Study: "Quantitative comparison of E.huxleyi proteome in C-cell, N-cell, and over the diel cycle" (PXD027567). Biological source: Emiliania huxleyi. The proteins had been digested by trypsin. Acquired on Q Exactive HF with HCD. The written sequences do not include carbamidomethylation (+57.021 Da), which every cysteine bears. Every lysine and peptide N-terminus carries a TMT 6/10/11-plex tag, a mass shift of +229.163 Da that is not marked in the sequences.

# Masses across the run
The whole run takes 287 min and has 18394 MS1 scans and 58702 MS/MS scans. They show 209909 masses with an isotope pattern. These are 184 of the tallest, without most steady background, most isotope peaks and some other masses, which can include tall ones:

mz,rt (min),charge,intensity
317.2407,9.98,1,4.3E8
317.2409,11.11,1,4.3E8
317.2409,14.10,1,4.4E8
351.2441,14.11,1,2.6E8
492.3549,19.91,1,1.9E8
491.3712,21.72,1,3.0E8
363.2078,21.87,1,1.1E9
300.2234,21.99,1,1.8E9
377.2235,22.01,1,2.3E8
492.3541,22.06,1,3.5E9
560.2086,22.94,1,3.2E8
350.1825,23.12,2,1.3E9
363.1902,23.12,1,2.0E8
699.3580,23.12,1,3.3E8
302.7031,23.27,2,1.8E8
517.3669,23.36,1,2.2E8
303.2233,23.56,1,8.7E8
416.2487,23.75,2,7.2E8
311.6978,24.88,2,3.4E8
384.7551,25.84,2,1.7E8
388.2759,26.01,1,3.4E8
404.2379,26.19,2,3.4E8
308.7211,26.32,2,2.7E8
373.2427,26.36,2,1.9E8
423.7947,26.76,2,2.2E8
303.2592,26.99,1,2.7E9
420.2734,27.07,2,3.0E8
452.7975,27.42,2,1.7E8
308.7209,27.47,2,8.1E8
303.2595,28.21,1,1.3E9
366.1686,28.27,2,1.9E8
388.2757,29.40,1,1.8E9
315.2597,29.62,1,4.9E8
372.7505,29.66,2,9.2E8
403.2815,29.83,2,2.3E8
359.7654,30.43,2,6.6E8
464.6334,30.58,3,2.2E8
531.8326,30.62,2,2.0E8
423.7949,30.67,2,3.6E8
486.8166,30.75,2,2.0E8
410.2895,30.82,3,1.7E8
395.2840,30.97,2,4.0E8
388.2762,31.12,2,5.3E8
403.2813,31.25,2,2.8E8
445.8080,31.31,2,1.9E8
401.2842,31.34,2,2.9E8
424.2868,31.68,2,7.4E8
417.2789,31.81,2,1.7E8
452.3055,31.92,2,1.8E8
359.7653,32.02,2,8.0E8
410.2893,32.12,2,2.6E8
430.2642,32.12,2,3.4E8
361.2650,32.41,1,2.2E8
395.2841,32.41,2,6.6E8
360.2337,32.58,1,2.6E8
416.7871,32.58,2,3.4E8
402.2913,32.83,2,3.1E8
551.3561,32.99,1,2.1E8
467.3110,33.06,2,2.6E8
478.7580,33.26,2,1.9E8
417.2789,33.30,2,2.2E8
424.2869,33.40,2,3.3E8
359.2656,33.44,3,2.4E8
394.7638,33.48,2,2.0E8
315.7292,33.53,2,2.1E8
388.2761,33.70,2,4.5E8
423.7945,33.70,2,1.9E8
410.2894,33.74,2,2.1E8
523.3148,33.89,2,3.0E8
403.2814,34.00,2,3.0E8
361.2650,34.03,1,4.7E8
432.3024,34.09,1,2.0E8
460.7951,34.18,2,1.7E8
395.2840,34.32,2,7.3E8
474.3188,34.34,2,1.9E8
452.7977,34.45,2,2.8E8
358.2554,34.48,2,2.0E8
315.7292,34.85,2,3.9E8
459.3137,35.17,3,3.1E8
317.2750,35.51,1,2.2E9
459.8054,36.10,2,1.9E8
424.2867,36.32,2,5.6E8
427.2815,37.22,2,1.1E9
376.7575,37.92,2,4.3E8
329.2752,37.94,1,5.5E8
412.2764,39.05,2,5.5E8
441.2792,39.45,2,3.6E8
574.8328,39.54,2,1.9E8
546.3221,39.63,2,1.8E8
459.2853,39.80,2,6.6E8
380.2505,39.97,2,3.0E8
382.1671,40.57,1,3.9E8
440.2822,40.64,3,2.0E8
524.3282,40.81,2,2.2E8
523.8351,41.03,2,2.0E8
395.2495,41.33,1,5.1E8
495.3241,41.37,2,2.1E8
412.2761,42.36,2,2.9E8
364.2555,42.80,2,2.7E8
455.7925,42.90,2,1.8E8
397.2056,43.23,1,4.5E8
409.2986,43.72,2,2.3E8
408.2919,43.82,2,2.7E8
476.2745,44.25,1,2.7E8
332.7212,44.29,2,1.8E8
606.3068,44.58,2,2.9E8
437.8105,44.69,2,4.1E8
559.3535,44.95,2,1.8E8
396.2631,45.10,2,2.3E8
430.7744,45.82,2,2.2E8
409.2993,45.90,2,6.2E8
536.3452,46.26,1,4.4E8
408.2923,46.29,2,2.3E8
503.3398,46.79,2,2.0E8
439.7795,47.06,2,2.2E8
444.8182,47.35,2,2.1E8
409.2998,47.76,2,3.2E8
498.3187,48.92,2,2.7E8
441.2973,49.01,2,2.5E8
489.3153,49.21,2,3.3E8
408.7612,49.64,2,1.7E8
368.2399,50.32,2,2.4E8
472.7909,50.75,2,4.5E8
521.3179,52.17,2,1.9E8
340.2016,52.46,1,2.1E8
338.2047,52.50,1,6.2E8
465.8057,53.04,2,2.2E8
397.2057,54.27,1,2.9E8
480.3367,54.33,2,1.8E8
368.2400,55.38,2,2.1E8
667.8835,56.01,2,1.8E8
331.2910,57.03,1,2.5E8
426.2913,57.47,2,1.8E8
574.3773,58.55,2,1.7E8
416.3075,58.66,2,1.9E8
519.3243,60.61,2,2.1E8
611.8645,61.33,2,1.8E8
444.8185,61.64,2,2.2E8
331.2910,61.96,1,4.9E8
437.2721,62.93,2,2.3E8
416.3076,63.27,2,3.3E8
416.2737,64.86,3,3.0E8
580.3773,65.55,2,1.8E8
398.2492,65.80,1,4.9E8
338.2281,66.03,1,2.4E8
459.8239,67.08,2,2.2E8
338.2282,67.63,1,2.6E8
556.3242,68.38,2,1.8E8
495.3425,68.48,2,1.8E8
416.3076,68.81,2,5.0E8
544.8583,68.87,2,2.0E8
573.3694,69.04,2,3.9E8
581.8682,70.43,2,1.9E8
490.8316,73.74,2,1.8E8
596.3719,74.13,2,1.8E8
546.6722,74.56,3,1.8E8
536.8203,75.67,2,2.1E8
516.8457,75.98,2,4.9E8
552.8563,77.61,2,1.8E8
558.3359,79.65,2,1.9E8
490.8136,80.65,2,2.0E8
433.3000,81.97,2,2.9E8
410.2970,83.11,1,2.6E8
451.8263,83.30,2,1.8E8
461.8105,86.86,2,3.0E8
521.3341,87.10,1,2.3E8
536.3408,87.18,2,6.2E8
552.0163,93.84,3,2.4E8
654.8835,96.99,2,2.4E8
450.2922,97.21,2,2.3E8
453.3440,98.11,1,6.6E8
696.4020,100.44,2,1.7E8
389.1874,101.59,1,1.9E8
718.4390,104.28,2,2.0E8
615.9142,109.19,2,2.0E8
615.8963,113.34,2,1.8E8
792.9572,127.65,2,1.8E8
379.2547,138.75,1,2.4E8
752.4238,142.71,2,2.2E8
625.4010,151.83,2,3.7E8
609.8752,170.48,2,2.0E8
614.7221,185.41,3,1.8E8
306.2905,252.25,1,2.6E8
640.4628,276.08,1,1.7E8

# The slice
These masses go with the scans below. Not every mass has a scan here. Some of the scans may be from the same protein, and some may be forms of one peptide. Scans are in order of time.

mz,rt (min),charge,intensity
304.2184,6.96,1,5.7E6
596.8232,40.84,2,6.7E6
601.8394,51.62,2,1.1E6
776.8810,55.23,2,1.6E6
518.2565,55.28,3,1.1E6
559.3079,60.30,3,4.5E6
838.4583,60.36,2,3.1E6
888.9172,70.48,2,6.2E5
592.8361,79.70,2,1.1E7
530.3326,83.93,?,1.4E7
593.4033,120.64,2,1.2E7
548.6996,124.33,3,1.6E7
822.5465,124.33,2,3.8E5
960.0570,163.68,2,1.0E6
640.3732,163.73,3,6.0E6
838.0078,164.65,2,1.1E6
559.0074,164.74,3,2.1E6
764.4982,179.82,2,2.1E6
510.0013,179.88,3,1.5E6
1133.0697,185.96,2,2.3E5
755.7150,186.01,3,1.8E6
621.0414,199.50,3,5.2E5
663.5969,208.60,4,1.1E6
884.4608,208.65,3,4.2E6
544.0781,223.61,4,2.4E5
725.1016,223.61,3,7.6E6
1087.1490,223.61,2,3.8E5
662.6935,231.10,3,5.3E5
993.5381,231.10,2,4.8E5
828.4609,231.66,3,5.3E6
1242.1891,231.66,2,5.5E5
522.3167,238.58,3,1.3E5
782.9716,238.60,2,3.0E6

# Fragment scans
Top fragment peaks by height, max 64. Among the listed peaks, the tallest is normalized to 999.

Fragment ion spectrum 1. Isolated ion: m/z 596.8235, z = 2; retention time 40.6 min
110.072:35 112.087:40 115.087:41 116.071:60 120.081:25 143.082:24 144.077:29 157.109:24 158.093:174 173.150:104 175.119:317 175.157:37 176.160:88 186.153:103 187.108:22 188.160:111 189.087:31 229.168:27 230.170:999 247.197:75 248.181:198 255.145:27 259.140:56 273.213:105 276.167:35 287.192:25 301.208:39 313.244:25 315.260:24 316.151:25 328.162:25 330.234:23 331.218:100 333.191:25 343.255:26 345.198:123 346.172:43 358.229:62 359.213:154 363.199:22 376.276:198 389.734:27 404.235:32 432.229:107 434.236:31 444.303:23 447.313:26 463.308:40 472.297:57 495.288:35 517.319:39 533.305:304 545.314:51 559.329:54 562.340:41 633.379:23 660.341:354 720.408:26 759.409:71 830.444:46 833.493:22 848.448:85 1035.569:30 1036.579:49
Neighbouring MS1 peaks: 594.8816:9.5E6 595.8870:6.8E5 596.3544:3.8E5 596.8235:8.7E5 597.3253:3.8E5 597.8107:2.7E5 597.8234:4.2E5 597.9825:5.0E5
ID: DSIDVASTR (0.99)
From: Bifunctional phosphoribosylaminoimidazolecarboxamide formyltransferase (EMIHUDRAFT_424199, R1ELN4)
Fragment assignments:
y1: 175.119
y2: 276.167
y3: 363.199
y4: 434.236
y5: 533.305
y8: 848.448
b1: 345.198
b2: 432.229
b3: 545.314
b4: 660.341
b5: 759.409
b6: 830.444
y1-H2O: 157.109
y1-NH3: 158.093
y2-NH3: 259.140
y3-NH3: 346.172
a2: 404.235
a3: 517.319
internal-SID: 316.151
R-NH3 immonium: 112.087
tag ion: 230.170

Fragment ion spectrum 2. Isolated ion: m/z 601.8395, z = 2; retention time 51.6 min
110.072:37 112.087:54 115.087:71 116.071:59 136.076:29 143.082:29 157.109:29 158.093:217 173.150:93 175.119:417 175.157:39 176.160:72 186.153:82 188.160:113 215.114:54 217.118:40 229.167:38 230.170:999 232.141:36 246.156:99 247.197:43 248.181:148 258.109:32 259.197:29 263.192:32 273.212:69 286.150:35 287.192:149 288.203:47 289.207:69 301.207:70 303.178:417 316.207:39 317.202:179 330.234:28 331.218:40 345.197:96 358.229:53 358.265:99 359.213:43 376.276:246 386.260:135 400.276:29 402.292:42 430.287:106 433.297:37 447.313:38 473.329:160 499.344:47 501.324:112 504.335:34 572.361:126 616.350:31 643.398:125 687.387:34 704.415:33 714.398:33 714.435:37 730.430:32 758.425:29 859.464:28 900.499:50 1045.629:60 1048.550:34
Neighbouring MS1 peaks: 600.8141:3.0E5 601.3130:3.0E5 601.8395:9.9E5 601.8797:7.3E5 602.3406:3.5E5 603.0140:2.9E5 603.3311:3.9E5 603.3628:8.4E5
ID: SLAAAAADAGR (0.99)
From: Gfo/Idh/MocA-like oxidoreductase N-terminal domain-containing protein (EMIHUDRAFT_434762, R1EP90)
Fragment assignments:
y1: 175.119
y2: 232.141
y3: 303.178
b1: 317.202
b2: 430.287
b3: 501.324
b4: 572.361
b5: 643.398
b6: 714.435
b8: 900.499
y1-H2O: 157.109
y1-NH3: 158.093
y2-NH3: 215.114
y3-NH3: 286.150
a1: 289.207
a2: 402.292
a3: 473.329
internal-AAD: 258.109
R-NH3 immonium: 112.087
tag ion: 230.170

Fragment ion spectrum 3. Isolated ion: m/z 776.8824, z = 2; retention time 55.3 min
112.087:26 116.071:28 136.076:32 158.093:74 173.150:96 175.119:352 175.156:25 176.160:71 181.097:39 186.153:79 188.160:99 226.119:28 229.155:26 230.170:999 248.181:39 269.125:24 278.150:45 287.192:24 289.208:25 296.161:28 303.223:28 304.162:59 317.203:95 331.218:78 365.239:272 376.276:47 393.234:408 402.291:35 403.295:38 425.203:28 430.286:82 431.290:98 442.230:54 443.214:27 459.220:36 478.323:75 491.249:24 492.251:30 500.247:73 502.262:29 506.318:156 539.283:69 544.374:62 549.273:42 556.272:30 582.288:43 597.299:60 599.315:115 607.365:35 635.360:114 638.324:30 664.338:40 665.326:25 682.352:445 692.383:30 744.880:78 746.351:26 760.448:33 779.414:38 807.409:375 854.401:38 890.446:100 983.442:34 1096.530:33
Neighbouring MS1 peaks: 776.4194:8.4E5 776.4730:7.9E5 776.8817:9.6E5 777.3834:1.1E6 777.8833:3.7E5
ID: YIEGDM(+15.99)PPTER (0.99)
From: Bifunctional phosphoribosylaminoimidazolecarboxamide formyltransferase (EMIHUDRAFT_424199, R1ELN4)
Fragment assignments:
y1: 175.119
y2: 304.162
y4: 502.262
y5: 599.315
y6: 746.351
b1: 393.234
b2: 506.318
b3: 635.360
b4: 692.383
b5: 807.409
y1-NH3: 158.093
y5-NH3: 582.288
y6-CH4SO: 682.352
y8-CH4SO: 854.401
y9-CH4SO: 983.442
y10-CH4SO: 1096.530
b6-CH4SO: 890.446
a1: 365.239
a2: 478.323
a3: 607.365
a5: 779.414
parent-CH4SO²⁺: 744.880
internal-PPT-H2O: 278.150
internal-PPT: 296.161
internal-PPTE: 425.203
R-NH3 immonium: 112.087
Y immonium: 136.076
tag ion: 230.170

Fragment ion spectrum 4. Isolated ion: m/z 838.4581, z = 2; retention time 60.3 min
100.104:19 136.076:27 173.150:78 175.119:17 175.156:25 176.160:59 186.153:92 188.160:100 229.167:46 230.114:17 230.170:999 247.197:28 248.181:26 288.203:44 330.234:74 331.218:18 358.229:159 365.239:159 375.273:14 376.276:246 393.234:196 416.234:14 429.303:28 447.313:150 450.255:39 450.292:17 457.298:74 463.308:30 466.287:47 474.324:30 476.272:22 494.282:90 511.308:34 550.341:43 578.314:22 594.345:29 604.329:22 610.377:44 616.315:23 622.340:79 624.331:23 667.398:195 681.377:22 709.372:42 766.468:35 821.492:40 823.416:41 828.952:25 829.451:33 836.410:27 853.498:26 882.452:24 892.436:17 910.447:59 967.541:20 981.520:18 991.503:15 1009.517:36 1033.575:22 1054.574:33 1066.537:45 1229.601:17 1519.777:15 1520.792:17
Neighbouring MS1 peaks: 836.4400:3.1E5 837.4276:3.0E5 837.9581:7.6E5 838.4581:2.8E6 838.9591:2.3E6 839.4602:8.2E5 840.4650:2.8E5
ID: YTQSNSVGYAK (0.99)
From: Bifunctional phosphoribosylaminoimidazolecarboxamide formyltransferase (EMIHUDRAFT_424199, R1ELN4)
Fragment assignments:
y1: 376.276
y2: 447.313
y3: 610.377
y4: 667.398
y5: 766.468
y6: 853.498
y7: 967.541
y8: 1054.574
b1: 393.234
b2: 494.282
b3: 622.340
b4: 709.372
b5: 823.416
b6: 910.447
b7: 1009.517
b8: 1066.537
b9: 1229.601
y2-H2O: 429.303
b2-H2O: 476.272
b3-H2O: 604.329
b6-H2O: 892.436
b7-H2O: 991.503
a1: 365.239
a2: 466.287
a3: 594.345
a4: 681.377
a6: 882.452
a7: 981.520
parent-H2O²⁺: 829.451
internal-TQ: 230.114
Y immonium: 136.076
tag ion: 230.170

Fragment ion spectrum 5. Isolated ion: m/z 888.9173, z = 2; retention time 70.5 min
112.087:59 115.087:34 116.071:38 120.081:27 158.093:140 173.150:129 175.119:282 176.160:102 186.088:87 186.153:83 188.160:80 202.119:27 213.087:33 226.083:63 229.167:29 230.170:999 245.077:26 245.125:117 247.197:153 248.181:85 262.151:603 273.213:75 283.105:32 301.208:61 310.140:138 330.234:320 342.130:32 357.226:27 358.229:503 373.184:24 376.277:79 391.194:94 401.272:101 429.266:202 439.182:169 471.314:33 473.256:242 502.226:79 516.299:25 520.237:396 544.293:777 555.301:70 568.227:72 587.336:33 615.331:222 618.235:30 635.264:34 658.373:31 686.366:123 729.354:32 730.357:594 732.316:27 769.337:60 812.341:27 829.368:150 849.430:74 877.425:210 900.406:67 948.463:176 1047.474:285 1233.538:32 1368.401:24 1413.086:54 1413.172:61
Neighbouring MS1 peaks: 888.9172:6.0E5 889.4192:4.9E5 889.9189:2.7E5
ID: QADADFAPPDEESR (0.99)
From: Bifunctional phosphoribosylaminoimidazolecarboxamide formyltransferase (EMIHUDRAFT_424199, R1ELN4)
Fragment assignments:
y1: 175.119
y2: 262.151
y3: 391.194
y4: 520.237
y5: 635.264
y6: 732.316
y7: 829.368
y8: 900.406
y9: 1047.474
y11: 1233.538
b1: 358.229
b2: 429.266
b3: 544.293
b4: 615.331
b5: 730.357
b6: 877.425
b7: 948.463
y1-NH3: 158.093
y2-NH3: 245.125
y3-H2O: 373.184
y4-H2O: 502.226
y5-NH3: 618.235
y7-NH3: 812.341
a1: 330.234
a2: 401.272
a3: 516.299
a4: 587.336
a6: 849.430
internal-PD: 213.087
internal-DE: 245.077
internal-PPD: 310.140
internal-PDE: 342.130
internal-PPDE: 439.182
internal-PPDEE: 568.227
R-NH3 immonium: 112.087
F immonium: 120.081
tag ion: 230.170

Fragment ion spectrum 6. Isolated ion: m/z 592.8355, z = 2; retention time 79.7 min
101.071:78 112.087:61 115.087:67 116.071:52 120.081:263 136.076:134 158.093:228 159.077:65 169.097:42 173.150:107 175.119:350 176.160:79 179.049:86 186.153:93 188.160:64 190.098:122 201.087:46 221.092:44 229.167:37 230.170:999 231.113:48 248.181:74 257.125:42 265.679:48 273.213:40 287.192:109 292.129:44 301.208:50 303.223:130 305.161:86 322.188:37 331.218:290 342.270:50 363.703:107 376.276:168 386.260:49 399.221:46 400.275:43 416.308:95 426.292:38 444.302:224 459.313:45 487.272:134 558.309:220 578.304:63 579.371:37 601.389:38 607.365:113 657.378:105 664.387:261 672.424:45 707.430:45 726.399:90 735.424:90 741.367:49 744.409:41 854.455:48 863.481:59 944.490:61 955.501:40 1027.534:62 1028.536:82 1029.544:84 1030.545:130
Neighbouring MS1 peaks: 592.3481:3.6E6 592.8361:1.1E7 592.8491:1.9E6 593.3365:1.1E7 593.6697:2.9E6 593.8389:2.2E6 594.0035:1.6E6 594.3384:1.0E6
ID: TIYGAQFR (0.99)
From: Bifunctional phosphoribosylaminoimidazolecarboxamide formyltransferase (EMIHUDRAFT_424199, R1ELN4)
Fragment assignments:
y1: 175.119
y2: 322.188
y5: 578.304
y6: 741.367
y7: 854.455
b1: 331.218
b2: 444.302
b3: 607.365
b4: 664.387
b5: 735.424
b6: 863.481
y1-NH3: 158.093
y2-NH3: 305.161
b2-H2O: 426.292
a1: 303.223
a2: 416.308
a3: 579.371
a5: 707.430
internal-GAQ: 257.125
internal-YGA: 292.129
Q immonium: 101.071
R-NH3 immonium: 112.087
F immonium: 120.081
Y immonium: 136.076
tag ion: 230.170

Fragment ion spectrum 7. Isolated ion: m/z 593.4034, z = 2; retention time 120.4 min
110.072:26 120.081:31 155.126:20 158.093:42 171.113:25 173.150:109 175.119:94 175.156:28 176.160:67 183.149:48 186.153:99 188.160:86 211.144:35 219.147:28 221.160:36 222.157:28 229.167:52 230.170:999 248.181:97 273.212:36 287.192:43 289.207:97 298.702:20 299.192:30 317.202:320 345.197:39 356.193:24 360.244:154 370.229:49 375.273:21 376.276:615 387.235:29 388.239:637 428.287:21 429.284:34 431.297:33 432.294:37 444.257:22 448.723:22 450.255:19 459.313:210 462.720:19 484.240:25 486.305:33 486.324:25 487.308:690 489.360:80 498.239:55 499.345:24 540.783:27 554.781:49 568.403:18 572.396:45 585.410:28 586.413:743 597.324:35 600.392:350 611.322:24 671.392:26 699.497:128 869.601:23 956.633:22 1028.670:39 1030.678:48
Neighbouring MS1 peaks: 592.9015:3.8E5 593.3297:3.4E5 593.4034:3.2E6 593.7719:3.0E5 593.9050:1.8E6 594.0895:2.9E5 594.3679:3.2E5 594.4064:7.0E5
ID: SAVLPLK (0.99)
From: Bifunctional phosphoribosylaminoimidazolecarboxamide formyltransferase (EMIHUDRAFT_424199, R1ELN4)
Fragment assignments:
y1: 376.276
y2: 489.360
y3: 586.413
y4: 699.497
y6: 869.601
b1: 317.202
b2: 388.239
b3: 487.308
b4: 600.392
y3-H2O: 568.403
b2-H2O: 370.229
a1: 289.207
a2: 360.244
a3: 459.313
a4: 572.396
internal-AV: 171.113
internal-LP-CO: 183.149
internal-LP: 211.144
tag ion: 230.170

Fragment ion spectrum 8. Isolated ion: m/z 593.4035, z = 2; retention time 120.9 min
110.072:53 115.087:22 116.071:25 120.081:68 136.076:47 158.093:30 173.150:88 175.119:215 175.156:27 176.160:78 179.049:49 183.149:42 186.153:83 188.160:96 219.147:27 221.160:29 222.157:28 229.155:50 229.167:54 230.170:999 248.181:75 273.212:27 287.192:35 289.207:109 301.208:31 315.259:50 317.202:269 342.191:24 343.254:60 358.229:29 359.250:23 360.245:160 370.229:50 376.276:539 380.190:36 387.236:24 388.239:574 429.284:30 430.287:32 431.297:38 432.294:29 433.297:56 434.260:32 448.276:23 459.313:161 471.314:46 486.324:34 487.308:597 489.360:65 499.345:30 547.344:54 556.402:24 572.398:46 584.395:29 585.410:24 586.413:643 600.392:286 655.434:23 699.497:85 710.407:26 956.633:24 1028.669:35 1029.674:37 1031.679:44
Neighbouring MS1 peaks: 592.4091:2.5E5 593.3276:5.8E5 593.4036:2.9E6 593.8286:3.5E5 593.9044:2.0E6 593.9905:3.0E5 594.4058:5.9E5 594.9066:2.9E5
The same precursor as scan 7. The peaks in common include that scan's b1, b2, b3, b4, y1, y2, y3 and y4.
ID: SAVLPLK (0.99)
From: Bifunctional phosphoribosylaminoimidazolecarboxamide formyltransferase (EMIHUDRAFT_424199, R1ELN4)
Fragment assignments:
y1: 376.276
y2: 489.360
y3: 586.413
y4: 699.497
b1: 317.202
b2: 388.239
b3: 487.308
b4: 600.392
y1-NH3: 359.250
b2-H2O: 370.229
a1: 289.207
a2: 360.245
a3: 459.313
a4: 572.398
parent-H2O²⁺: 584.395
tag ion: 230.170

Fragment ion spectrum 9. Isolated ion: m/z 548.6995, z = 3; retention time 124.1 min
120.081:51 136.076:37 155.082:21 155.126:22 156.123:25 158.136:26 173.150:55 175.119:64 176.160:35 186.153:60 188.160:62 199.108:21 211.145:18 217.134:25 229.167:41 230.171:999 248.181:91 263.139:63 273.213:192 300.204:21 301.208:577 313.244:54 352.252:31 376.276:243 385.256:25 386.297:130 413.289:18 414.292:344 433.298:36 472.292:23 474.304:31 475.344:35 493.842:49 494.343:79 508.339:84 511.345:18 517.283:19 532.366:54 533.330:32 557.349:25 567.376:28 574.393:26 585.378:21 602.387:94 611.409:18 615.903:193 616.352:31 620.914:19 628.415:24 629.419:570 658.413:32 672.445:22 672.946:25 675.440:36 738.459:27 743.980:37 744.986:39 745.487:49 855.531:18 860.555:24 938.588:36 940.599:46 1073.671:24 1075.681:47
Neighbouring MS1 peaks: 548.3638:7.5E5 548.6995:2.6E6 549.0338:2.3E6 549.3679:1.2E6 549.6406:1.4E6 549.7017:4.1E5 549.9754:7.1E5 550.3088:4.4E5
ID: ALPFKPGVK (0.99)
From: Bifunctional phosphoribosylaminoimidazolecarboxamide formyltransferase (EMIHUDRAFT_424199, R1ELN4)
Fragment assignments:
y1: 376.276
y2: 475.344
y3: 532.366
y4: 629.419
y5²⁺: 493.842
y6²⁺: 567.376
y7²⁺: 615.903
y8²⁺: 672.445
b1: 301.208
b2: 414.292
b3: 511.345
b4: 658.413
b5²⁺: 508.339
b7²⁺: 585.378
y4-H2O: 611.409
a1: 273.213
a2: 386.297
internal-PG: 155.082
internal-LP: 211.145
internal-PFK: 602.387
internal-PFKPGV: 855.531
F immonium: 120.081
tag ion: 230.171
y8²⁺ 13C: 672.946

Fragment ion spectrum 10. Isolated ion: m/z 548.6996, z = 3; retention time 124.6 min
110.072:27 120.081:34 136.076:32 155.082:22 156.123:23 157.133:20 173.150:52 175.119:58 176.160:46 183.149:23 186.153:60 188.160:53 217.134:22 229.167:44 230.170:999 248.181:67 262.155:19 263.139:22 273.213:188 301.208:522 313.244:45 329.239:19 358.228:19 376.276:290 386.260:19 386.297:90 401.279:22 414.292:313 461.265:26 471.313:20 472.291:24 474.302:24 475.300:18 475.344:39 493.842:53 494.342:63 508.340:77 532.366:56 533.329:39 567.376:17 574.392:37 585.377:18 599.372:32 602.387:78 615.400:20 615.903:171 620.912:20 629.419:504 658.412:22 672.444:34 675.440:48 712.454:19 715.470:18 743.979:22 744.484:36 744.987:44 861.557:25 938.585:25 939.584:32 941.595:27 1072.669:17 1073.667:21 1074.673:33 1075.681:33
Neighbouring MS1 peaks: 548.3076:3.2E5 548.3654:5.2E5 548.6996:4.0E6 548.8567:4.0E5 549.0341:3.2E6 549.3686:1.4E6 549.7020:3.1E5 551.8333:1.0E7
Same precursor as scan 9. Shared peaks include scan 9's y1, y2, y3, y4, y5²⁺, y6²⁺, y7²⁺ and y8²⁺.
ID: ALPFKPGVK (0.99)
From: Bifunctional phosphoribosylaminoimidazolecarboxamide formyltransferase (EMIHUDRAFT_424199, R1ELN4)
Fragment assignments:
y1: 376.276
y2: 475.344
y3: 532.366
y4: 629.419
y5²⁺: 493.842
y6²⁺: 567.376
y7²⁺: 615.903
y8²⁺: 672.444
b1: 301.208
b2: 414.292
b4: 658.412
b5²⁺: 508.340
b7²⁺: 585.377
a1: 273.213
a2: 386.297
internal-PG: 155.082
internal-PFK: 602.387
internal-LPFK: 715.470
F immonium: 120.081
tag ion: 230.170
y5²⁺ 13C: 494.342

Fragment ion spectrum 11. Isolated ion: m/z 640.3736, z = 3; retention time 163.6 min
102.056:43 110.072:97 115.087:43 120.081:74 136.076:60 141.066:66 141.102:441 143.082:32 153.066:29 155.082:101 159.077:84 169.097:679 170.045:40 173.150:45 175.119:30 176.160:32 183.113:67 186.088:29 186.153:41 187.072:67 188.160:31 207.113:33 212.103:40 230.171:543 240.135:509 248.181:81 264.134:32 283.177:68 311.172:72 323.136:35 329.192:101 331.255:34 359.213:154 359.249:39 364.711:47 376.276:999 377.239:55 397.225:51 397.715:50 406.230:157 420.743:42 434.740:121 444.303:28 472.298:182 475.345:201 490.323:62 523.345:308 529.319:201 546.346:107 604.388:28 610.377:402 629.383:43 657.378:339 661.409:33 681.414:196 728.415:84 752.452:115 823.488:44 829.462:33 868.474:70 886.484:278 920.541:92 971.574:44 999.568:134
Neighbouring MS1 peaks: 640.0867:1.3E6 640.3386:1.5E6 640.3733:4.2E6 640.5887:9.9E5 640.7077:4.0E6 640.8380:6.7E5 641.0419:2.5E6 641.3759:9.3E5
ID: ELGQATGLPAAASFK (0.99)
From: Bifunctional phosphoribosylaminoimidazolecarboxamide formyltransferase (EMIHUDRAFT_424199, R1ELN4)
Fragment assignments:
y1: 376.276
y2: 523.345
y3: 610.377
y4: 681.414
y5: 752.452
y6: 823.488
y7: 920.541
b1: 359.213
b2: 472.298
b3: 529.319
b4: 657.378
b5: 728.415
b6: 829.462
b7: 886.484
b8: 999.568
y1-NH3: 359.249
b7-H2O: 868.474
a2: 444.303
a4: 629.383
a8: 971.574
internal-AA-CO: 115.087
internal-TG-H2O: 141.066
internal-PA-CO: 141.102
internal-AA: 143.082
internal-TG: 159.077
internal-PA: 169.097
internal-GQ: 186.088
internal-PAA: 240.135
internal-PAAA: 311.172
E immonium: 102.056
F immonium: 120.081
tag ion: 230.171

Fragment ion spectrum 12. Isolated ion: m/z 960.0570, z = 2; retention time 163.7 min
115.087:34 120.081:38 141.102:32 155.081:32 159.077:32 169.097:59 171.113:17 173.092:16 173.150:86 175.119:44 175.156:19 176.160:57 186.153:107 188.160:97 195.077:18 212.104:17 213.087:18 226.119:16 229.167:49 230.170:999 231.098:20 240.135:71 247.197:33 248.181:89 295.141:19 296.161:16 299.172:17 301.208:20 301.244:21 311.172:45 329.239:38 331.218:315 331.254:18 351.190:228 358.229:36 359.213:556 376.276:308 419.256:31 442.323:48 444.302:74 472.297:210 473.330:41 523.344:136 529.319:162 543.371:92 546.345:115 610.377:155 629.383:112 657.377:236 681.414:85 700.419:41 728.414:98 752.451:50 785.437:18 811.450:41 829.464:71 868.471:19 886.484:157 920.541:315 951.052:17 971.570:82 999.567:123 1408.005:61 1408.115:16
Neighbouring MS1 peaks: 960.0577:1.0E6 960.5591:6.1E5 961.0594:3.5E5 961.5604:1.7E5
The same neutral mass as scan 11, in a different charge state and at about the same time. Recurring here: scan 11's b7, b8, y1, y2, y3, y4, y5 and y7.
ID: ELGQATGLPAAASFK (0.99)
From: Bifunctional phosphoribosylaminoimidazolecarboxamide formyltransferase (EMIHUDRAFT_424199, R1ELN4)
Fragment assignments:
y1: 376.276
y2: 523.344
y3: 610.377
y4: 681.414
y5: 752.451
y7: 920.541
b1: 359.213
b2: 472.297
b3: 529.319
b4: 657.377
b5: 728.414
b6: 829.464
b7: 886.484
b8: 999.567
b6-H2O: 811.450
b7-H2O: 868.471
a1: 331.218
a2: 444.302
a4: 629.383
a5: 700.419
a8: 971.570
parent-H2O²⁺: 951.052
internal-PA-CO: 141.102
internal-AT-H2O: 155.081
internal-TG: 159.077
internal-PA: 169.097
internal-LG: 171.113
internal-AT: 173.092
internal-PAA: 240.135
internal-LGQ: 299.172
internal-PAAA: 311.172
F immonium: 120.081
tag ion: 230.170

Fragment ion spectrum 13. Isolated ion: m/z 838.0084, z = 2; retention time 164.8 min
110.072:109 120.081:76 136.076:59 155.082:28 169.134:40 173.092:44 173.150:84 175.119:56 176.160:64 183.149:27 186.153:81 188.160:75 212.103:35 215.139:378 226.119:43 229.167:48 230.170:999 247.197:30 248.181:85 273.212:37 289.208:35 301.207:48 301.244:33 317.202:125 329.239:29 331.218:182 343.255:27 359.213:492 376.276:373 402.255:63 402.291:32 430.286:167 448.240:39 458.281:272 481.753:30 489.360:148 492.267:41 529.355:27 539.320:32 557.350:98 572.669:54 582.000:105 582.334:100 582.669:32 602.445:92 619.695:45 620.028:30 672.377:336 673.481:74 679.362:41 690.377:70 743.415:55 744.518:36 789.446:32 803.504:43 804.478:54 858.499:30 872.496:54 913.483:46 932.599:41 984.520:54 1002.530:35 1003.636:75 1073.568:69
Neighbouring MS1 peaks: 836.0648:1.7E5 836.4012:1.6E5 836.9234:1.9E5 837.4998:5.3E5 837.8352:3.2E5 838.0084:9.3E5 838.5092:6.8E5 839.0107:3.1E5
ID: EVVDASTAALLK (0.99)
From: Bifunctional phosphoribosylaminoimidazolecarboxamide formyltransferase (EMIHUDRAFT_424199, R1ELN4)
Fragment assignments:
y1: 376.276
y2: 489.360
y3: 602.445
y4: 673.481
y5: 744.518
y7: 932.599
y8: 1003.636
b1: 359.213
b2: 458.281
b3: 557.350
b4: 672.377
b5: 743.415
b8: 1002.530
b9: 1073.568
b7-H2O: 913.483
b8-H2O: 984.520
a1: 331.218
a2: 430.286
a3: 529.355
internal-TA-H2O: 155.082
internal-TA: 173.092
tag ion: 230.170

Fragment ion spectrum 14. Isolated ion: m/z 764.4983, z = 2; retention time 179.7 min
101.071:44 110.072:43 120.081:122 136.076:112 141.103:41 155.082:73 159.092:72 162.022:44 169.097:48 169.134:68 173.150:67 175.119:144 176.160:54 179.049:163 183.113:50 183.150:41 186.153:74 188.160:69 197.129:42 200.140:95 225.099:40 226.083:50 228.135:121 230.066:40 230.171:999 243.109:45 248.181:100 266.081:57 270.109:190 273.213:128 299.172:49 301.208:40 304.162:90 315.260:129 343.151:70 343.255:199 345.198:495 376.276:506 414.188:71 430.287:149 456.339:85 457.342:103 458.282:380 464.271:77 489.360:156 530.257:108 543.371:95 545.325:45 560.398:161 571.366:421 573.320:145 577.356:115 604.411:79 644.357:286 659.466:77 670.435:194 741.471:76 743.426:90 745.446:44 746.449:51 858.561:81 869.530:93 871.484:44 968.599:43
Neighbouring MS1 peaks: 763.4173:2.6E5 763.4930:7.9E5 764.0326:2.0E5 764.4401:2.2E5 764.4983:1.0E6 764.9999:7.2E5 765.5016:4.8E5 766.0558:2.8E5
ID: DLLVAQVAIK (0.99)
From: Bifunctional phosphoribosylaminoimidazolecarboxamide formyltransferase (EMIHUDRAFT_424199, R1ELN4)
Fragment assignments:
y1: 376.276
y2: 489.360
y3: 560.398
y4: 659.466
y6: 858.561
b1: 345.198
b2: 458.282
b3: 571.366
b4: 670.435
b5: 741.471
b6: 869.530
b7: 968.599
a2: 430.287
a3: 543.371
internal-VAQ: 299.172
Q immonium: 101.071
tag ion: 230.171

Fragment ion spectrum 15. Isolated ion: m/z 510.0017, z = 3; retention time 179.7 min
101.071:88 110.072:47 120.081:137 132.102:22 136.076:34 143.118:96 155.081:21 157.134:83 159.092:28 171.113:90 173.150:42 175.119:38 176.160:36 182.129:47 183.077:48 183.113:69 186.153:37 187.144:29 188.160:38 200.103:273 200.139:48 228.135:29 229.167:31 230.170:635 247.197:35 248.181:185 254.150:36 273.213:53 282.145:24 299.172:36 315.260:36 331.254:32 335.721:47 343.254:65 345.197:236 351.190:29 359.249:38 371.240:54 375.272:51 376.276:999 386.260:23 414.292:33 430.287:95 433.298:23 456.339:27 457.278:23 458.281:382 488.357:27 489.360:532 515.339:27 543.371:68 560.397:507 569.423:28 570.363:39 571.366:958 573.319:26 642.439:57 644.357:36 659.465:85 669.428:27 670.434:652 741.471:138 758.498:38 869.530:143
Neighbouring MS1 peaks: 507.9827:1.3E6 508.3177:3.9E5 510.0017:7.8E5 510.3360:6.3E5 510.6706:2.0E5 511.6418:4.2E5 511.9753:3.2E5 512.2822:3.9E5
The same neutral mass as scan 14, in a different charge state and at about the same time. Shared peaks include scan 14's b3, b4, b5, b6, y1, y2, y3 and y4.
ID: DLLVAQVAIK (0.99)
From: Bifunctional phosphoribosylaminoimidazolecarboxamide formyltransferase (EMIHUDRAFT_424199, R1ELN4)
Fragment assignments:
y1: 376.276
y2: 489.360
y3: 560.397
y4: 659.465
b1: 345.197
b2: 458.281
b3: 571.366
b4: 670.434
b5: 741.471
b6: 869.530
y1-NH3: 359.249
y4-NH3: 642.439
a2: 430.287
a3: 543.371
internal-VA-CO: 143.118
internal-VA: 171.113
internal-AQ: 200.103
internal-QV-CO: 200.139
internal-QV: 228.135
internal-VAQ: 299.172
Q immonium: 101.071
tag ion: 230.170

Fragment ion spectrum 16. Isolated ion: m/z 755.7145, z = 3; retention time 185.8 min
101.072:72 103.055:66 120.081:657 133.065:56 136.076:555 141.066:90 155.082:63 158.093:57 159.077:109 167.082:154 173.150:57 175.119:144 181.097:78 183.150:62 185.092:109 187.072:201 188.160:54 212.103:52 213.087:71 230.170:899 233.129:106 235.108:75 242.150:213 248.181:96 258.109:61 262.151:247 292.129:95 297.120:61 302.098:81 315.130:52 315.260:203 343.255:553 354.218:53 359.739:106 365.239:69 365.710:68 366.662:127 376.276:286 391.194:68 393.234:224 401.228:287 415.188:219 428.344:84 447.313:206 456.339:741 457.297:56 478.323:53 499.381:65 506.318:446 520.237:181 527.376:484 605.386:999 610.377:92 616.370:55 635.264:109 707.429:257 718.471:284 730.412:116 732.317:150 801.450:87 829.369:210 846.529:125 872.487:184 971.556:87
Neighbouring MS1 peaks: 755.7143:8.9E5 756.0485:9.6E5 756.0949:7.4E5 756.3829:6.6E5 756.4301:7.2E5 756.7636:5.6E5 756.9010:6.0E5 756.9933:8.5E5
Relative to scan 5, the neutral mass is about 488.30 Da heavier. Recurring here: scan 5's y1, y2, y3, y4, y5, y6 and y7. Shifted by that mass: scan 5's b1 to 846.529 (b5 here).
ID: YIVLQADADFAPPDEESR (0.99)
From: Bifunctional phosphoribosylaminoimidazolecarboxamide formyltransferase (EMIHUDRAFT_424199, R1ELN4)
Fragment assignments:
y1: 175.119
y2: 262.151
y3: 391.194
y4: 520.237
y5: 635.264
y6: 732.317
y6²⁺: 366.662
y7: 829.369
y7²⁺: 415.188
b1: 393.234
b2: 506.318
b3: 605.386
b4: 718.471
b5: 846.529
y1-NH3: 158.093
a1: 365.239
a2: 478.323
internal-AD-CO: 159.077
internal-PD-CO: 185.092
internal-AD: 187.072
internal-PD: 213.087
internal-LQ: 242.150
internal-ADA: 258.109
internal-DAD: 302.098
internal-QAD: 315.130
Q immonium: 101.072
F immonium: 120.081
Y immonium: 136.076
tag ion: 230.170
Looks chimeric with: LICNAAVYQPSLPYAK [z=3] - y1 376.276, y2 447.313, b2 456.339, y3 610.377, b3 616.370, y4 707.429, b4 730.412, b5 801.450, b6 872.487, b7 971.556

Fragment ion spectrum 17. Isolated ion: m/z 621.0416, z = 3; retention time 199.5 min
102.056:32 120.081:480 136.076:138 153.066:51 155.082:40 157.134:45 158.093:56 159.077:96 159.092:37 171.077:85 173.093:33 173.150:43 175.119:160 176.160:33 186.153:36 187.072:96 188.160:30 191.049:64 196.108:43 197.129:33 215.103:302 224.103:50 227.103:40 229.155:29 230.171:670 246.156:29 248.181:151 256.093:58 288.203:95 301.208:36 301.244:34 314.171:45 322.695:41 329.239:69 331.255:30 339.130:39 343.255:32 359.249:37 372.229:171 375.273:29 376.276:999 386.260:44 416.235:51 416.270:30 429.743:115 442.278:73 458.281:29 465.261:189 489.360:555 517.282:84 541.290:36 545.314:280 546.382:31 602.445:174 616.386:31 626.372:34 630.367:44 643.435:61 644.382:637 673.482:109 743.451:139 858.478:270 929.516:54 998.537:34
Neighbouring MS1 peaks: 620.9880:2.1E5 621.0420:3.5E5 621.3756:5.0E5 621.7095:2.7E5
Relative to scan 13, this peptide measures about 186.10 Da heavier. Shared peaks include that scan's y1, y2, y3 and y4. Shifted by that mass: scan 13's b1 to 545.314 (b3 here), b2 to 644.382 (b4 here), b3 to 743.451 (b5 here), b4 to 858.478 (b6 here), b5 to 929.516 (b7 here).
ID: VSEVVDASTAALLK (0.99)
From: Bifunctional phosphoribosylaminoimidazolecarboxamide formyltransferase (EMIHUDRAFT_424199, R1ELN4)
Fragment assignments:
y1: 376.276
y2: 489.360
y3: 602.445
y4: 673.482
b1: 329.239
b2: 416.270
b3: 545.314
b4: 644.382
b5: 743.451
b6: 858.478
b7: 929.516
y1-NH3: 359.249
b4-H2O: 626.372
b8-H2O: 998.537
a1: 301.244
a4: 616.386
internal-TA-H2O: 155.082
internal-AS: 159.077
internal-TA: 173.093
internal-DA: 187.072
internal-VD: 215.103
internal-VVD: 314.171
E immonium: 102.056
tag ion: 230.171

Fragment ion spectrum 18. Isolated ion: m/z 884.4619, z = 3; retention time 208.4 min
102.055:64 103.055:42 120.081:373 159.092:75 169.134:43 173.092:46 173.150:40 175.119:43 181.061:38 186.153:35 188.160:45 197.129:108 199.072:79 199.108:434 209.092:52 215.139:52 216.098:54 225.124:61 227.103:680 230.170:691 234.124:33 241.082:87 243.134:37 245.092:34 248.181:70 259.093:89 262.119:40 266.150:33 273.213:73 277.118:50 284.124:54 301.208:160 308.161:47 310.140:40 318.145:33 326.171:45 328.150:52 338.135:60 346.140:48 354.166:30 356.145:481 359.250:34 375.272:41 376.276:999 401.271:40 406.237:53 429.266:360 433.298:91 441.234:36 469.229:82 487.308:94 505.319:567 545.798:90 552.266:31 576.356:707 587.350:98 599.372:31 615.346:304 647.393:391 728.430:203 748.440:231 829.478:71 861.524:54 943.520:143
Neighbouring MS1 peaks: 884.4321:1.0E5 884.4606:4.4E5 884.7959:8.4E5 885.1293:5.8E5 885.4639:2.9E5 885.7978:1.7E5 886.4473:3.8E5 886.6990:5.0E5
ID: AQWLTNFESEPEELTAAEK (0.99)
From: Bifunctional phosphoribosylaminoimidazolecarboxamide formyltransferase (EMIHUDRAFT_424199, R1ELN4)
Fragment assignments:
y1: 376.276
y2: 505.319
y3: 576.356
y4: 647.393
y5: 748.440
y6: 861.524
b1: 301.208
b2: 429.266
b3: 615.346
b4: 728.430
b5: 829.478
b6: 943.520
y1-NH3: 359.250
y2-H2O: 487.308
a1: 273.213
a2: 401.271
a3: 587.350
internal-TA: 173.092
internal-LT-H2O: 197.129
internal-EP-CO: 199.108
internal-EP-H2O: 209.092
internal-LT: 215.139
internal-TN: 216.098
internal-EL-H2O: 225.124
internal-EP: 227.103
internal-NF-CO: 234.124
internal-EE-H2O: 241.082
internal-EL: 243.134
internal-EE: 259.093
internal-NF: 262.119
internal-FE: 277.118
internal-EPE-H2O: 338.135
internal-EPE: 356.145
internal-PEEL: 469.229
E immonium: 102.055
F immonium: 120.081
W immonium: 159.092
tag ion: 230.170

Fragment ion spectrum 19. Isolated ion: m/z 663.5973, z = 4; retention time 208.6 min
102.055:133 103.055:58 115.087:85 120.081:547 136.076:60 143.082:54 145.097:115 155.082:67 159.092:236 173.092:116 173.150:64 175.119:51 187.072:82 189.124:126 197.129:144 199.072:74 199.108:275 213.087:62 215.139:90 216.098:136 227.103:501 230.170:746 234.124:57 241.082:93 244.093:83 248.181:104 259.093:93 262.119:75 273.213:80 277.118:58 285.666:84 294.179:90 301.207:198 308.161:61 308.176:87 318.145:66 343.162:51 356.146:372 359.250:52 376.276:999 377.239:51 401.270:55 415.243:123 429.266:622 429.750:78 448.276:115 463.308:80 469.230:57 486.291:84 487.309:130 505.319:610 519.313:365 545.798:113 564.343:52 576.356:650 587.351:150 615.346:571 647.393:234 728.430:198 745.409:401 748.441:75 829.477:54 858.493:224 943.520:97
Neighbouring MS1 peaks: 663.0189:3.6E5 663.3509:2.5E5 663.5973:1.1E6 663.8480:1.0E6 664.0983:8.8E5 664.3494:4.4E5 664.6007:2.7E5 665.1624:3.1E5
The same neutral mass as scan 18, at another charge and at about the same time. The peaks in common include scan 18's b4, b5, b6, y1, y2, y3, y4 and y5.
ID: AQWLTNFESEPEELTAAEK (0.99)
From: Bifunctional phosphoribosylaminoimidazolecarboxamide formyltransferase (EMIHUDRAFT_424199, R1ELN4)
Fragment assignments:
y1: 376.276
y2: 505.319
y3: 576.356
y4: 647.393
y5: 748.441
b1: 301.207
b2: 429.266
b3: 615.346
b4: 728.430
b5: 829.477
b6: 943.520
y1-NH3: 359.250
y2-H2O: 487.309
a1: 273.213
a2: 401.270
a3: 587.351
internal-AA-CO: 115.087
internal-AA: 143.082
internal-TA-CO: 145.097
internal-TA-H2O: 155.082
internal-TA: 173.092
internal-LT-H2O: 197.129
internal-EP-CO: 199.108
internal-LT: 215.139
internal-TN: 216.098
internal-EP: 227.103
internal-NF-CO: 234.124
internal-EE-H2O: 241.082
internal-EE: 259.093
internal-NF: 262.119
internal-FE: 277.118
internal-EPE: 356.146
internal-PEEL: 469.230
E immonium: 102.055
F immonium: 120.081
W immonium: 159.092
tag ion: 230.170

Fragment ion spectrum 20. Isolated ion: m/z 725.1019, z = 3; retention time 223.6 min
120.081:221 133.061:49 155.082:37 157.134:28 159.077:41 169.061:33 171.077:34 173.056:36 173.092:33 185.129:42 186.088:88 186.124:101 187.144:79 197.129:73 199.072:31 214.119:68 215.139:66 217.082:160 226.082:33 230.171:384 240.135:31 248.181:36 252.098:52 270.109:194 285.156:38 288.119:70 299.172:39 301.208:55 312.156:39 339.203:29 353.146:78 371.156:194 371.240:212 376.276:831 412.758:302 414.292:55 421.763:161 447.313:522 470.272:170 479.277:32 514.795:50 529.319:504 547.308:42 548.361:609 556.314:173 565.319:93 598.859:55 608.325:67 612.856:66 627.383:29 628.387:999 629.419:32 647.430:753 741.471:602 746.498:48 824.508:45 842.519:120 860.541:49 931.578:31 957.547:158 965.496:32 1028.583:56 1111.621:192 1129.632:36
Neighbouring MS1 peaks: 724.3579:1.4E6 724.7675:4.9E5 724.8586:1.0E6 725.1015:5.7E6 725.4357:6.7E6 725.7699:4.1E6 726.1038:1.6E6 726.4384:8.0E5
ID: ALDVITDATLANVVTAK (0.99)
From: Bifunctional phosphoribosylaminoimidazolecarboxamide formyltransferase (EMIHUDRAFT_424199, R1ELN4)
Fragment assignments:
y1: 376.276
y2: 447.313
y3: 548.361
y4: 647.430
y5: 746.498
y6: 860.541
y7: 931.578
b1: 301.208
b2: 414.292
b3: 529.319
b4: 628.387
b5: 741.471
b6: 842.519
b7: 957.547
b8: 1028.583
b9: 1129.632
y4-H2O: 629.419
b6-H2O: 824.508
b9-H2O: 1111.621
internal-AT-H2O: 155.082
internal-LA-CO: 157.134
internal-AT: 173.092
internal-LA: 185.129
internal-AN: 186.088
internal-NV-CO: 186.124
internal-IT-CO: 187.144
internal-IT-H2O: 197.129
internal-TD-H2O: 199.072
internal-NV: 214.119
internal-IT: 215.139
internal-TD: 217.082
internal-TDA-H2O: 270.109
internal-ANV: 285.156
internal-TDA: 288.119
internal-LAN: 299.172
tag ion: 230.171

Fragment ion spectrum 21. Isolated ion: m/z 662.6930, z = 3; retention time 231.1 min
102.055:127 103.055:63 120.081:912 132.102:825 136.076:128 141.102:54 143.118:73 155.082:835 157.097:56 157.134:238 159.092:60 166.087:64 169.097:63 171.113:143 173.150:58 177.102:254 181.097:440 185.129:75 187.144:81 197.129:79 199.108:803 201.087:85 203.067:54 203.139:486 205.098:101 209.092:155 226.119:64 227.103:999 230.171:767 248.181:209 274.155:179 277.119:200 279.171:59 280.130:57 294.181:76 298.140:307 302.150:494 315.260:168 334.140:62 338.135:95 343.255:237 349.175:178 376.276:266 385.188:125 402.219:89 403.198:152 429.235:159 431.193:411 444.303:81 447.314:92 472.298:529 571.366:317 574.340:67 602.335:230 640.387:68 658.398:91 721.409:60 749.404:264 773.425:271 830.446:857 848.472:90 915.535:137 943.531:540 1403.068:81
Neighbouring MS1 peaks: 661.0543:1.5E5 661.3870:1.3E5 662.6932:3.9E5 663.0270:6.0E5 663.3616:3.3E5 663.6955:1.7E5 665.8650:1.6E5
ID: IEVSDGIIAPGFEPEAL (0.99)
From: Bifunctional phosphoribosylaminoimidazolecarboxamide formyltransferase (EMIHUDRAFT_424199, R1ELN4)
Fragment assignments:
y1: 132.102
y2: 203.139
y4: 429.235
b1: 343.255
b2: 472.298
b3: 571.366
b4: 658.398
b5: 773.425
b6: 830.446
b7: 943.531
y2-H2O: 185.129
b4-H2O: 640.387
a1: 315.260
a2: 444.303
a7: 915.535
internal-APG: 226.119
internal-PEA-H2O: 280.130
internal-PEA: 298.140
internal-PGF: 302.150
internal-GFE: 334.140
internal-PGFE: 431.193
E immonium: 102.055
F immonium: 120.081
tag ion: 230.171

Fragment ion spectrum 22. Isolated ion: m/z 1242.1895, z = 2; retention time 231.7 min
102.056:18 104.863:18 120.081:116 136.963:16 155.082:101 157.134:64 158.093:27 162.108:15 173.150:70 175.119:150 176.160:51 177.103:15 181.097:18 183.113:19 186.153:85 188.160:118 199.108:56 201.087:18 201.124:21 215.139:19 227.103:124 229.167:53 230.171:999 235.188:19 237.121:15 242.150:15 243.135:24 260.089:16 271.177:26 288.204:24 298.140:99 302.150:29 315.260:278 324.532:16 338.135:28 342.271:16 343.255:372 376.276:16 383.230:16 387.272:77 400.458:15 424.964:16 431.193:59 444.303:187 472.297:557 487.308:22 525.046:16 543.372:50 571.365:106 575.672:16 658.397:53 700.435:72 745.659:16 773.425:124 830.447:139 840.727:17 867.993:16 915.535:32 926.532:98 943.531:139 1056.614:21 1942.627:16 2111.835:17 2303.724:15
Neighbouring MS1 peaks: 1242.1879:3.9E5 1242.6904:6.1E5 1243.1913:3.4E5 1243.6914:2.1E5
Against scan 21, this peptide measures about 497.31 Da heavier. Recurring here: scan 21's b1, b2, b3, b4, b5, b6 and b7. Moved by the same mass: scan 21's y2 to 700.435 (y6 here), y4 to 926.532 (y8 here).
ID: IEVSDGIIAPGFEPEALEVLR (0.99)
From: Bifunctional phosphoribosylaminoimidazolecarboxamide formyltransferase (EMIHUDRAFT_424199, R1ELN4)
Fragment assignments:
y1: 175.119
y2: 288.204
y3: 387.272
y6: 700.435
y8: 926.532
b1: 343.255
b2: 472.297
b3: 571.365
b4: 658.397
b5: 773.425
b6: 830.447
b7: 943.531
b8: 1056.614
y1-NH3: 158.093
y2-NH3: 271.177
a1: 315.260
a2: 444.303
a3: 543.372
a7: 915.535
internal-PG: 155.082
internal-EP-CO: 199.108
internal-EA: 201.087
internal-LE-CO: 215.139
internal-EP: 227.103
internal-LE: 243.135
internal-SDG: 260.089
internal-PEA: 298.140
internal-PGF: 302.150
internal-PGFE: 431.193
E immonium: 102.056
F immonium: 120.081
tag ion: 230.171

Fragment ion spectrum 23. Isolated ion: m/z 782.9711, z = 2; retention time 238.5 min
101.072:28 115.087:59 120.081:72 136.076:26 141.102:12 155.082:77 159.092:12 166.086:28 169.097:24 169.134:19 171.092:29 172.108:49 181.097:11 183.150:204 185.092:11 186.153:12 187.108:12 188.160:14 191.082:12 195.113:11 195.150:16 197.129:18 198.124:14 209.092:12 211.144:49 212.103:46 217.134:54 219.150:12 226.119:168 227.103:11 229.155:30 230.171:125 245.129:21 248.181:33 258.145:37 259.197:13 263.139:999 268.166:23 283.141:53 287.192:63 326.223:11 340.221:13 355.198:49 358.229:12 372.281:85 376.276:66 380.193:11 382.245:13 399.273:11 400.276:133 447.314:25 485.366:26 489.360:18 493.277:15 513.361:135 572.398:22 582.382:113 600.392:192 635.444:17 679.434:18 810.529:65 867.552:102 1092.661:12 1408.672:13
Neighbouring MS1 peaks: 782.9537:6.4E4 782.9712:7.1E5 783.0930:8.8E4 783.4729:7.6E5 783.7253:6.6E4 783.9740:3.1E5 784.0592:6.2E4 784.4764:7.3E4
ID: GLLSPLGPQPLPF (0.99)
From: Bifunctional phosphoribosylaminoimidazolecarboxamide formyltransferase (EMIHUDRAFT_424199, R1ELN4)
Fragment assignments:
y1: 166.086
y2: 263.139
b1: 287.192
b2: 400.276
b3: 513.361
b4: 600.392
b6: 810.529
b7: 867.552
b9: 1092.661
y2-H2O: 245.129
b4-H2O: 582.382
b5-H2O: 679.434
a1: 259.197
a2: 372.281
a3: 485.366
a4: 572.398
internal-GP: 155.082
internal-PL-CO: 183.150
internal-SP: 185.092
internal-PQ-CO: 198.124
internal-PL: 211.144
internal-PQ: 226.119
internal-PLG: 268.166
internal-GPQ: 283.141
internal-SPLG: 355.198
internal-GPQP: 380.193
internal-PLGPQ: 493.277
Q immonium: 101.072
F immonium: 120.081
tag ion: 230.171

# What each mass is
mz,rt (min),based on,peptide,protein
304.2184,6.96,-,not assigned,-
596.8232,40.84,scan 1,DSIDVASTR,Bifunctional phosphoribosylaminoimidazolecarboxamide formyltransferase (R1ELN4)
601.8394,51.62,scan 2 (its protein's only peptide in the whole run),SLAAAAADAGR,Gfo/Idh/MocA-like oxidoreductase N-terminal domain-containing protein (R1EP90) (rests on one peptide)
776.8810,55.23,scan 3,YIEGDM(+15.99)PPTER,Bifunctional phosphoribosylaminoimidazolecarboxamide formyltransferase (R1ELN4)
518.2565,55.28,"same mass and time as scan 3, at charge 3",YIEGDM(+15.99)PPTER,Bifunctional phosphoribosylaminoimidazolecarboxamide formyltransferase (R1ELN4)
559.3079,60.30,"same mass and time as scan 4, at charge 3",YTQSNSVGYAK,Bifunctional phosphoribosylaminoimidazolecarboxamide formyltransferase (R1ELN4)
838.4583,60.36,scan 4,YTQSNSVGYAK,Bifunctional phosphoribosylaminoimidazolecarboxamide formyltransferase (R1ELN4)
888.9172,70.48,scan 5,QADADFAPPDEESR,Bifunctional phosphoribosylaminoimidazolecarboxamide formyltransferase (R1ELN4)
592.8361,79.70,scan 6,TIYGAQFR,Bifunctional phosphoribosylaminoimidazolecarboxamide formyltransferase (R1ELN4)
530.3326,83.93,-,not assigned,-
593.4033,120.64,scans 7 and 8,SAVLPLK,Bifunctional phosphoribosylaminoimidazolecarboxamide formyltransferase (R1ELN4)
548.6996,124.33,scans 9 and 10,ALPFKPGVK,Bifunctional phosphoribosylaminoimidazolecarboxamide formyltransferase (R1ELN4)
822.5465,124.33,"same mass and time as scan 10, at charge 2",ALPFKPGVK,Bifunctional phosphoribosylaminoimidazolecarboxamide formyltransferase (R1ELN4)
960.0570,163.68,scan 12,ELGQATGLPAAASFK,Bifunctional phosphoribosylaminoimidazolecarboxamide formyltransferase (R1ELN4)
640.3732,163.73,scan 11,ELGQATGLPAAASFK,Bifunctional phosphoribosylaminoimidazolecarboxamide formyltransferase (R1ELN4)
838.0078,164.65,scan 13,EVVDASTAALLK,Bifunctional phosphoribosylaminoimidazolecarboxamide formyltransferase (R1ELN4)
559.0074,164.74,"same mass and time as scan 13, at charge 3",EVVDASTAALLK,Bifunctional phosphoribosylaminoimidazolecarboxamide formyltransferase (R1ELN4)
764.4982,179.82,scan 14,DLLVAQVAIK,Bifunctional phosphoribosylaminoimidazolecarboxamide formyltransferase (R1ELN4)
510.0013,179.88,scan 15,DLLVAQVAIK,Bifunctional phosphoribosylaminoimidazolecarboxamide formyltransferase (R1ELN4)
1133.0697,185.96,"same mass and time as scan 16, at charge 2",YIVLQADADFAPPDEESR,Bifunctional phosphoribosylaminoimidazolecarboxamide formyltransferase (R1ELN4)
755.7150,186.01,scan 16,YIVLQADADFAPPDEESR,Bifunctional phosphoribosylaminoimidazolecarboxamide formyltransferase (R1ELN4)
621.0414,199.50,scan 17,VSEVVDASTAALLK,Bifunctional phosphoribosylaminoimidazolecarboxamide formyltransferase (R1ELN4)
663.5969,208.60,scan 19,AQWLTNFESEPEELTAAEK,Bifunctional phosphoribosylaminoimidazolecarboxamide formyltransferase (R1ELN4)
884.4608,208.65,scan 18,AQWLTNFESEPEELTAAEK,Bifunctional phosphoribosylaminoimidazolecarboxamide formyltransferase (R1ELN4)
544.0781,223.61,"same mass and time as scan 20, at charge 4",ALDVITDATLANVVTAK,Bifunctional phosphoribosylaminoimidazolecarboxamide formyltransferase (R1ELN4)
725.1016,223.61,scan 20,ALDVITDATLANVVTAK,Bifunctional phosphoribosylaminoimidazolecarboxamide formyltransferase (R1ELN4)
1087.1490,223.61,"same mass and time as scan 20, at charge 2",ALDVITDATLANVVTAK,Bifunctional phosphoribosylaminoimidazolecarboxamide formyltransferase (R1ELN4)
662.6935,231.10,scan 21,IEVSDGIIAPGFEPEAL,Bifunctional phosphoribosylaminoimidazolecarboxamide formyltransferase (R1ELN4)
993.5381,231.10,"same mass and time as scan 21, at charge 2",IEVSDGIIAPGFEPEAL,Bifunctional phosphoribosylaminoimidazolecarboxamide formyltransferase (R1ELN4)
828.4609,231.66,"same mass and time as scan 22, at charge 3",IEVSDGIIAPGFEPEALEVLR,Bifunctional phosphoribosylaminoimidazolecarboxamide formyltransferase (R1ELN4)
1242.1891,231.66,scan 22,IEVSDGIIAPGFEPEALEVLR,Bifunctional phosphoribosylaminoimidazolecarboxamide formyltransferase (R1ELN4)
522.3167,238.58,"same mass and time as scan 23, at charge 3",GLLSPLGPQPLPF,Bifunctional phosphoribosylaminoimidazolecarboxamide formyltransferase (R1ELN4)
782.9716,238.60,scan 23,GLLSPLGPQPLPF,Bifunctional phosphoribosylaminoimidazolecarboxamide formyltransferase (R1ELN4)

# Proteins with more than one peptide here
- Scans 1, 3, 4, 5, 6, 7, 8, 9, 10, 11, 12, 13, 14, 15, 16, 17, 18, 19, 20, 21, 22 and 23: 17 peptides of Bifunctional phosphoribosylaminoimidazolecarboxamide formyltransferase (EMIHUDRAFT_424199, R1ELN4). These scans cover residues 196-202, 216-228, 252-266, 311-345, 352-377, 381-397, 407-427, 465-473, 484-513 and 535-543 of its 581 residues.